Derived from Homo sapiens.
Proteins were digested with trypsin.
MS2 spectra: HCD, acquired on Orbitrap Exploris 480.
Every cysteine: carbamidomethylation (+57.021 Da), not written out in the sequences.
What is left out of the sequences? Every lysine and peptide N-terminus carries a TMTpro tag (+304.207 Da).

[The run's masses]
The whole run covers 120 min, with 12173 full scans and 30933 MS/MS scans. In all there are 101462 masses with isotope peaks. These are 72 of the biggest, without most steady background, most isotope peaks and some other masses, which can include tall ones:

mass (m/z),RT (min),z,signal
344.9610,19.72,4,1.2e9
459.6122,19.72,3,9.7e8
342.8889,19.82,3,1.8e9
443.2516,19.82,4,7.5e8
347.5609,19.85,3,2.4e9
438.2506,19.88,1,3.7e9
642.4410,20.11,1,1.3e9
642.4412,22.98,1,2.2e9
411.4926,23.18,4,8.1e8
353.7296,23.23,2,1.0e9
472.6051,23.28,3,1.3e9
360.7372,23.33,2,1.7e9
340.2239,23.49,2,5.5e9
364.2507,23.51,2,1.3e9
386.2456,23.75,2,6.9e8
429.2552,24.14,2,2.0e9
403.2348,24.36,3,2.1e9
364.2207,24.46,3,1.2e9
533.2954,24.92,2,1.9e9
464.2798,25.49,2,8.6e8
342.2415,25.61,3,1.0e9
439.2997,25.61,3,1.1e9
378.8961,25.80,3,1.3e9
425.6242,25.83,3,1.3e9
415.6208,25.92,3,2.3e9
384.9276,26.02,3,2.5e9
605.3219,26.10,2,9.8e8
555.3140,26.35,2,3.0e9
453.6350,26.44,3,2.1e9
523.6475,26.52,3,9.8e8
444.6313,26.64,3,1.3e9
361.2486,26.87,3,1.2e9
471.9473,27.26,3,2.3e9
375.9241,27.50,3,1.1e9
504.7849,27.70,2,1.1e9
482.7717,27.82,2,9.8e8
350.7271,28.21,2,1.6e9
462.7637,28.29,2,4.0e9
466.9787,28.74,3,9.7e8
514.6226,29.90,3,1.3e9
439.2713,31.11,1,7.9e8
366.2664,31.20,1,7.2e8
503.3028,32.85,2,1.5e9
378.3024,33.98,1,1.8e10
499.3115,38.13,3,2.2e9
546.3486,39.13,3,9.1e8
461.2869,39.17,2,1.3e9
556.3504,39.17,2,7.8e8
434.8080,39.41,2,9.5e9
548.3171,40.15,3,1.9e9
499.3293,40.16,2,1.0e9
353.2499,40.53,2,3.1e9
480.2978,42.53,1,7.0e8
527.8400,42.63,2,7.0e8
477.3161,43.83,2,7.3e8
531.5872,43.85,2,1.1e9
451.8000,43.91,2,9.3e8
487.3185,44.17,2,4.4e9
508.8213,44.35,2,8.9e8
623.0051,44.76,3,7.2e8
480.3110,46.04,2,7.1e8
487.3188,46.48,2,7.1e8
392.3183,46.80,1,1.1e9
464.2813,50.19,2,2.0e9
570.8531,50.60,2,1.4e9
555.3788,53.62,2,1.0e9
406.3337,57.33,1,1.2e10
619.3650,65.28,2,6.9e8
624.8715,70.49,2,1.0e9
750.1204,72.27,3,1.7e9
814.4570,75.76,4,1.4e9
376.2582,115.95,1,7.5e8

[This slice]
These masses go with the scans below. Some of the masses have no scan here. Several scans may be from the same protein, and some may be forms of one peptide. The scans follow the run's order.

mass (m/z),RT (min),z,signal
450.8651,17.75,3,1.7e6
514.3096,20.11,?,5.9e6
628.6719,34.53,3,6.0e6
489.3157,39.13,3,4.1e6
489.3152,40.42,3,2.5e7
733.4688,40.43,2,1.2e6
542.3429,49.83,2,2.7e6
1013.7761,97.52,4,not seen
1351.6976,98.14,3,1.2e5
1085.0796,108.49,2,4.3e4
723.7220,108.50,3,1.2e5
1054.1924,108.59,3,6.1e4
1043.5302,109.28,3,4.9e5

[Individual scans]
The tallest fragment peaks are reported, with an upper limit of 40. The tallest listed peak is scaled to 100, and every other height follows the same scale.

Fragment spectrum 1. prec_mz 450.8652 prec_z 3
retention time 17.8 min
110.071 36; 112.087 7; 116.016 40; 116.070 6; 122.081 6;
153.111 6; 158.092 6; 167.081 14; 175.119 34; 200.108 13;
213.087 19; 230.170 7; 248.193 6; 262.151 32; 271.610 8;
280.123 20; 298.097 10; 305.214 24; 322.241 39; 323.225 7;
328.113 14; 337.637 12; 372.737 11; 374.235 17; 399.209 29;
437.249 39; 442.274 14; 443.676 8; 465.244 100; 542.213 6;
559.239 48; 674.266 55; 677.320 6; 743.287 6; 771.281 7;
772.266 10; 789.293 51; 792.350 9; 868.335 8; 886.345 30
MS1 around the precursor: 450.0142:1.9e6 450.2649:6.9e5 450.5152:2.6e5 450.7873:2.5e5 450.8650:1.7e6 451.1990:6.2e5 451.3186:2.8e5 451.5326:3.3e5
Ranked matches:
1. CPN(deam)DCHSR (very high, 99%)
What each peak is: 110.071 imm(H), 112.087 imm(R-NH3), 158.092 y1-NH3, 175.119 y1, 200.108 y3^2+, 213.087 PN(deam) internal, 262.151 y2, 271.610 y4-NH3^2+, 280.123 y4^2+, 298.097 CH internal, 305.214 tag ion, 328.113 PN(deam)D internal, 337.637 y5^2+, 399.209 y3, 437.249 a1, 443.676 y7^2+, 465.244 b1, 542.213 y4-NH3, 559.239 y4, 674.266 y5, 677.320 b3, 771.281 y6-H2O, 772.266 y6-NH3, 789.293 y6, 792.350 b4, 868.335 y7-H2O, 886.345 y7

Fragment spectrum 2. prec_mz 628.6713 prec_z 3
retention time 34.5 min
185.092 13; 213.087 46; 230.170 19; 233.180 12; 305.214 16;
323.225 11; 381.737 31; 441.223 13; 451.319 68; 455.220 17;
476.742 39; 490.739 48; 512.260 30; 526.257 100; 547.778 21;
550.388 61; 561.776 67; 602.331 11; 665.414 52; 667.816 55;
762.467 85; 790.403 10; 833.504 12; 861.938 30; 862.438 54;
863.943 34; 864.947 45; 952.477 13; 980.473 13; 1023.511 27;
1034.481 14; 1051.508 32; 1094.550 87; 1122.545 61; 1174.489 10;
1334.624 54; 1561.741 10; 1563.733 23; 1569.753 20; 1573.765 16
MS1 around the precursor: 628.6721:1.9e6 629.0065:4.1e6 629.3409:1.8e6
Ranked matches:
1. RACGCAAAPDVK (very high, 99%)
What each peak is: 185.092 PD-CO internal, 213.087 PD internal, 305.214 tag ion, 381.737 y4^2+, 451.319 y1, 455.220 b5^2+, 490.739 b6^2+, 526.257 b7^2+, 550.388 y2, 561.776 b8^2+, 665.414 y3, 667.816 b10^2+, 762.467 y4, 833.504 y5, 952.477 a6, 980.473 b6, 1023.511 a7, 1034.481 b7-NH3, 1051.508 b7, 1094.550 a8, 1122.545 b8, 1334.624 b10

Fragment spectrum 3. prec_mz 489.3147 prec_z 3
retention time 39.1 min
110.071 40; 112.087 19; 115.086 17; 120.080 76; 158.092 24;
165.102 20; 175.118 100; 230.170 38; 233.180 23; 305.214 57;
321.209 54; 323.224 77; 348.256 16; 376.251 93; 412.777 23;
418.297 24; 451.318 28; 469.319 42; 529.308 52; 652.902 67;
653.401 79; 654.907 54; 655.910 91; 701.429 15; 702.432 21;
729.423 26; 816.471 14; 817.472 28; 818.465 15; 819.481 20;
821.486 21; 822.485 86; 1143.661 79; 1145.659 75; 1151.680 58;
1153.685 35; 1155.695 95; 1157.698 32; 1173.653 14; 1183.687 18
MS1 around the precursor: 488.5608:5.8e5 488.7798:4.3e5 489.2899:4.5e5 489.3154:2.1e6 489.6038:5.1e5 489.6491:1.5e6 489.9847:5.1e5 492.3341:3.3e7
Ranked matches:
1. KSIPVSAR (high, 95%)
What each peak is: 112.087 imm(R-NH3), 158.092 y1-NH3, 175.118 y1, 305.214 tag ion, 412.777 b2^2+, 469.319 b3^2+, 529.308 y5, 729.423 y7

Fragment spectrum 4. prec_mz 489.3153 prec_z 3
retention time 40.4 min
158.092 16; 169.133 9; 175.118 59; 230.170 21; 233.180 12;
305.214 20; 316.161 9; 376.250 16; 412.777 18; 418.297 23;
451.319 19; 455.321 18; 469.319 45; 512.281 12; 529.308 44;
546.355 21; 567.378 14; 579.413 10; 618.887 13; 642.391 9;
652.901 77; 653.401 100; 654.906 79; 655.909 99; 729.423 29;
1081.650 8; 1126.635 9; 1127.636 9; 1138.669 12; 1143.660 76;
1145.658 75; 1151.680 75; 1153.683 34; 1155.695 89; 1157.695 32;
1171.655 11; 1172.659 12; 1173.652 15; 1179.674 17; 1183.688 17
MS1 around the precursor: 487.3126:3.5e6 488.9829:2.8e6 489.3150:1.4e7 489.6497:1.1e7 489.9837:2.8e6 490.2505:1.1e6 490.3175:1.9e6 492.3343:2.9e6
The same precursor as scan 3. Recurring here: that scan's b2^2+, b3^2+, y1, y5 and y7.
Ranked matches:
1. KSIPVSAR (very high, 99%)
What each peak is: 158.092 y1-NH3, 175.118 y1, 305.214 tag ion, 316.161 y3-NH3, 412.777 b2^2+, 469.319 b3^2+, 512.281 y5-NH3, 529.308 y5, 567.378 b5^2+, 642.391 y6, 729.423 y7

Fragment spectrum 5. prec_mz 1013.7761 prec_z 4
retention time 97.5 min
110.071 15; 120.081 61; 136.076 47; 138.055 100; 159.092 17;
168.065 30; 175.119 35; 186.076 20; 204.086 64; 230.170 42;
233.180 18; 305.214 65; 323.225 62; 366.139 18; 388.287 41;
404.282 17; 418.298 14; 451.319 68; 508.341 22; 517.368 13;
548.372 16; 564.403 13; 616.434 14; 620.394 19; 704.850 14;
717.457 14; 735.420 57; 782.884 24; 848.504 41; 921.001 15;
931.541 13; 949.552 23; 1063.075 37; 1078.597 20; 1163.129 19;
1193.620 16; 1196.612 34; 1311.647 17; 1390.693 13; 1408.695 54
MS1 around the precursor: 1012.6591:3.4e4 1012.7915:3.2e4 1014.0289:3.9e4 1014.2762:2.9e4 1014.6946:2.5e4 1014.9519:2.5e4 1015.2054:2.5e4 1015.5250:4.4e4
Ranked matches:
1. TTIDLTEDENQYSIGNLKPDTEYEVSLISR (high, 90%)
What each peak is: 136.076 imm(Y), 175.119 y1, 305.214 tag ion, 620.394 b3, 704.850 y12^2+, 717.457 GNLK internal, 735.420 b4, 848.504 b5, 921.001 y13^2+, 931.541 b6-H2O, 949.552 b6, 1063.075 y16^2+, 1078.597 b7, 1163.129 y18^2+, 1193.620 b8, 1196.612 y10, 1311.647 y11, 1390.693 y12-H2O, 1408.695 y12

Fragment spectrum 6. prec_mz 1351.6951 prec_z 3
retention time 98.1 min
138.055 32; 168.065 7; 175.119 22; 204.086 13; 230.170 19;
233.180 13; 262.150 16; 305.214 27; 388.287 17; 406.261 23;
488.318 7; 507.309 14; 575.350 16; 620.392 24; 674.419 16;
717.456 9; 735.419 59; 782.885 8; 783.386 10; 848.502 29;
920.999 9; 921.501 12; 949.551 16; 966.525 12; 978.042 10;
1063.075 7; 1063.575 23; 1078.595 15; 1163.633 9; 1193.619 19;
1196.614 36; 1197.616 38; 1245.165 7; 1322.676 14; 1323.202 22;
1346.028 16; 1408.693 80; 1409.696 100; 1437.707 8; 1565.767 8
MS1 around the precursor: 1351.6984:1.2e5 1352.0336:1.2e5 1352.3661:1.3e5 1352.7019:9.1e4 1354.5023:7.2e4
Ranked matches:
1. TTIDLTEDEN(deam)QYSIGNLKPDTEYEVSLISR (very low, 35%)
2. TTIDLTEDENQYSIGN(deam)LKPDTEYEVSLISR (very low, 25%)
3. TTIDLTEDENQYSIGNLKPDTEYEVSLISR at M+1 (very low, 20%)
4. TTIDLTEDENQ(deam)YSIGNLKPDTEYEVSLISR (very low, 5%)
What each peak is for the leading candidate: 175.119 y1, 262.150 y2, 305.214 tag ion, 406.261 b1, 488.318 y4, 507.309 b2, 575.350 y5, 620.392 b3, 674.419 y6, 717.456 GNLK internal, 735.419 b4, 848.502 b5, 920.999 y13^2+, 921.501 y13^2+ isotope, 949.551 b6, 966.525 y8, 1063.075 y16^2+, 1078.595 b7, 1193.619 b8, 1196.614 y10, 1197.616 y10 isotope, 1323.202 b18^2+, 1346.028 p-NH3^3+, 1408.693 y12, 1409.696 y12 isotope

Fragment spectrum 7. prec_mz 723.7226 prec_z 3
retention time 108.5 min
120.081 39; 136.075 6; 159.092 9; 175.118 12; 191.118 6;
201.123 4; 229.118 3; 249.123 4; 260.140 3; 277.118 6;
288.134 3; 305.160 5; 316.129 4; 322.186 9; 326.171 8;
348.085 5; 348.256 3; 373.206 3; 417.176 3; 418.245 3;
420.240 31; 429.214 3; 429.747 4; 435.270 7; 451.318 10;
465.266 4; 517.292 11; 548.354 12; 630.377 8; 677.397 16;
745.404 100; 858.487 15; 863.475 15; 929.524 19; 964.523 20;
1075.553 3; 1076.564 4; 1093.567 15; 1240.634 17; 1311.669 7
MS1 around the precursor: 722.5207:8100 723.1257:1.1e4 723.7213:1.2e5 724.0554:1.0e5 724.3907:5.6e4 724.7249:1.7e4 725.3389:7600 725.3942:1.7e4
Ranked matches:
1. DPLDIAFETWEIIFR (very high, 99%)
What each peak is: 120.081 imm(F), 159.092 imm(W), 175.118 y1, 201.123 LD-CO internal, 229.118 LD internal, 249.123 FE-CO internal, 260.140 TW-CO internal, 277.118 FE internal, 288.134 TW internal, 305.160 y2-NH3, 316.129 WE internal, 322.186 y2, 326.171 PLD internal, 417.176 ETW internal, 418.245 y3-NH3, 420.240 b1, 429.214 WEI internal, 435.270 y3, 517.292 b2, 548.354 y4, 630.377 b3, 677.397 y5, 745.404 b4, 858.487 b5, 863.475 y6, 929.524 b6, 964.523 y7, 1075.553 y8-H2O, 1093.567 y8, 1240.634 y9, 1311.669 y10

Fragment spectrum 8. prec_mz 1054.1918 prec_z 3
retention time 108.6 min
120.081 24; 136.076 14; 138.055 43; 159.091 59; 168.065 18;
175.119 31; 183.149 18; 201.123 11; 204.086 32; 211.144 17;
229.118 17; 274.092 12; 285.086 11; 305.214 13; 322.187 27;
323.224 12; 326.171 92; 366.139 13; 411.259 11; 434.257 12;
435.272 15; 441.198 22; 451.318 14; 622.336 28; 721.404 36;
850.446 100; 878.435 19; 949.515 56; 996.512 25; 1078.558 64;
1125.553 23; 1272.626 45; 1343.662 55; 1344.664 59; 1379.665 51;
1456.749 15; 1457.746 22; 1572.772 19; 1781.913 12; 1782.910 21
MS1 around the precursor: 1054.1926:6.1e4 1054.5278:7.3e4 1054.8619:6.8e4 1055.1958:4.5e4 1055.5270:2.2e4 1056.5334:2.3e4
Against scan 7, the neutral mass is about 991.41 Da heavier. The peaks in common include scan 7's y1, y2 and y3.
Ranked matches:
1. ETSVEVEWDPLDIAFETW(diox)EIIFR (high, 85%)
What each peak is: 120.081 imm(F), 159.091 imm(W), 175.119 y1, 183.149 PL-CO internal, 201.123 VE-CO internal, 211.144 PL internal, 229.118 VE internal, 305.214 tag ion, 322.187 y2, 326.171 DPL internal, 434.257 b1, 435.272 y3, 441.198 DPLD internal, 622.336 b3, 721.404 b4, 850.446 b5, 878.435 y6-NH3, 949.515 b6, 996.512 y7, 1078.558 b7, 1125.553 y8, 1272.626 y9, 1343.662 y10, 1344.664 y10 isotope, 1379.665 b9, 1456.749 y11, 1457.746 y11 isotope, 1781.913 y14, 1782.910 y14 isotope

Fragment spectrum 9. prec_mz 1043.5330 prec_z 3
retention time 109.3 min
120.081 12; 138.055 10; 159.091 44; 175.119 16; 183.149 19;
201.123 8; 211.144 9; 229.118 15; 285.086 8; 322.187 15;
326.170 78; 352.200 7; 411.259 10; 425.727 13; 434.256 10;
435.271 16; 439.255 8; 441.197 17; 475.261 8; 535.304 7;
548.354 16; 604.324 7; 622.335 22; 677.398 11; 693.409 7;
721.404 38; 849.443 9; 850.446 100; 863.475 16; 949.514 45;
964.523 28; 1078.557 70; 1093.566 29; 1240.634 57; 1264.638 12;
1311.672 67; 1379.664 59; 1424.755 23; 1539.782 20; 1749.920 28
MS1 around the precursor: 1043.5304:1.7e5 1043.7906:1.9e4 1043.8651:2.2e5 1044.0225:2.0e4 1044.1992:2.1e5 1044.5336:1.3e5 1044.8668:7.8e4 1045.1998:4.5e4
Against scan 8, the neutral mass is about 31.98 Da lighter. The peaks in common include that scan's b4, b5, b6, b7, b9, y1, y2 and y3. Shifted by that mass: scan 8's y7 to 964.523, y8 to 1093.566, y9 to 1240.634, y10 to 1311.672, y11 to 1424.755.
Ranked matches:
1. ETSVEVEWDPLDIAFETWEIIFR (very high, 99%)
What each peak is: 120.081 imm(F), 159.091 imm(W), 175.119 y1, 183.149 PL-CO internal, 201.123 VE-CO internal, 211.144 PL internal, 229.118 VE internal, 322.187 y2, 326.170 DPL internal, 434.256 b1, 435.271 y3, 439.255 PLDI internal, 441.197 DPLD internal, 535.304 b2, 548.354 y4, 604.324 b3-H2O, 622.335 b3, 677.398 y5, 693.409 a4, 721.404 b4, 850.446 b5, 863.475 y6, 949.514 b6, 964.523 y7, 1078.557 b7, 1093.566 y8, 1240.634 y9, 1264.638 b8, 1311.672 y10, 1379.664 b9, 1424.755 y11, 1539.782 y12, 1749.920 y14

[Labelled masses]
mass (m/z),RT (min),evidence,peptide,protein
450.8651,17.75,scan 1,CPN(deam)DCHSR,TNC
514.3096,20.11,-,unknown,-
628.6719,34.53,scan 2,RACGCAAAPDVK,TNC
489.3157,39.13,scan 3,KSIPVSAR,TNC
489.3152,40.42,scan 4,KSIPVSAR,TNC
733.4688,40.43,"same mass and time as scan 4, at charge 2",KSIPVSAR,TNC
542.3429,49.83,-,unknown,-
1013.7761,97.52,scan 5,TTIDLTEDENQYSIGNLKPDTEYEVSLISR,TNC
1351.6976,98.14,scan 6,TTIDLTEDEN(deam)QYSIGNLKPDTEYEVSLISR (modification uncertain),TNC
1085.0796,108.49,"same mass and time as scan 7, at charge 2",DPLDIAFETWEIIFR,TNC
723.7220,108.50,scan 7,DPLDIAFETWEIIFR,TNC
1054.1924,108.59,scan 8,ETSVEVEWDPLDIAFETW(diox)EIIFR,TNC
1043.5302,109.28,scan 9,ETSVEVEWDPLDIAFETWEIIFR,TNC

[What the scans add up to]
- Scans 1, 2, 3, 4, 5, 6, 7, 8 and 9: 6 peptides of Tenascin (TNC, P24821). These scans cover residues 109-120, 439-446, 700-707, 725-747 and 847-876 of its 2201 residues.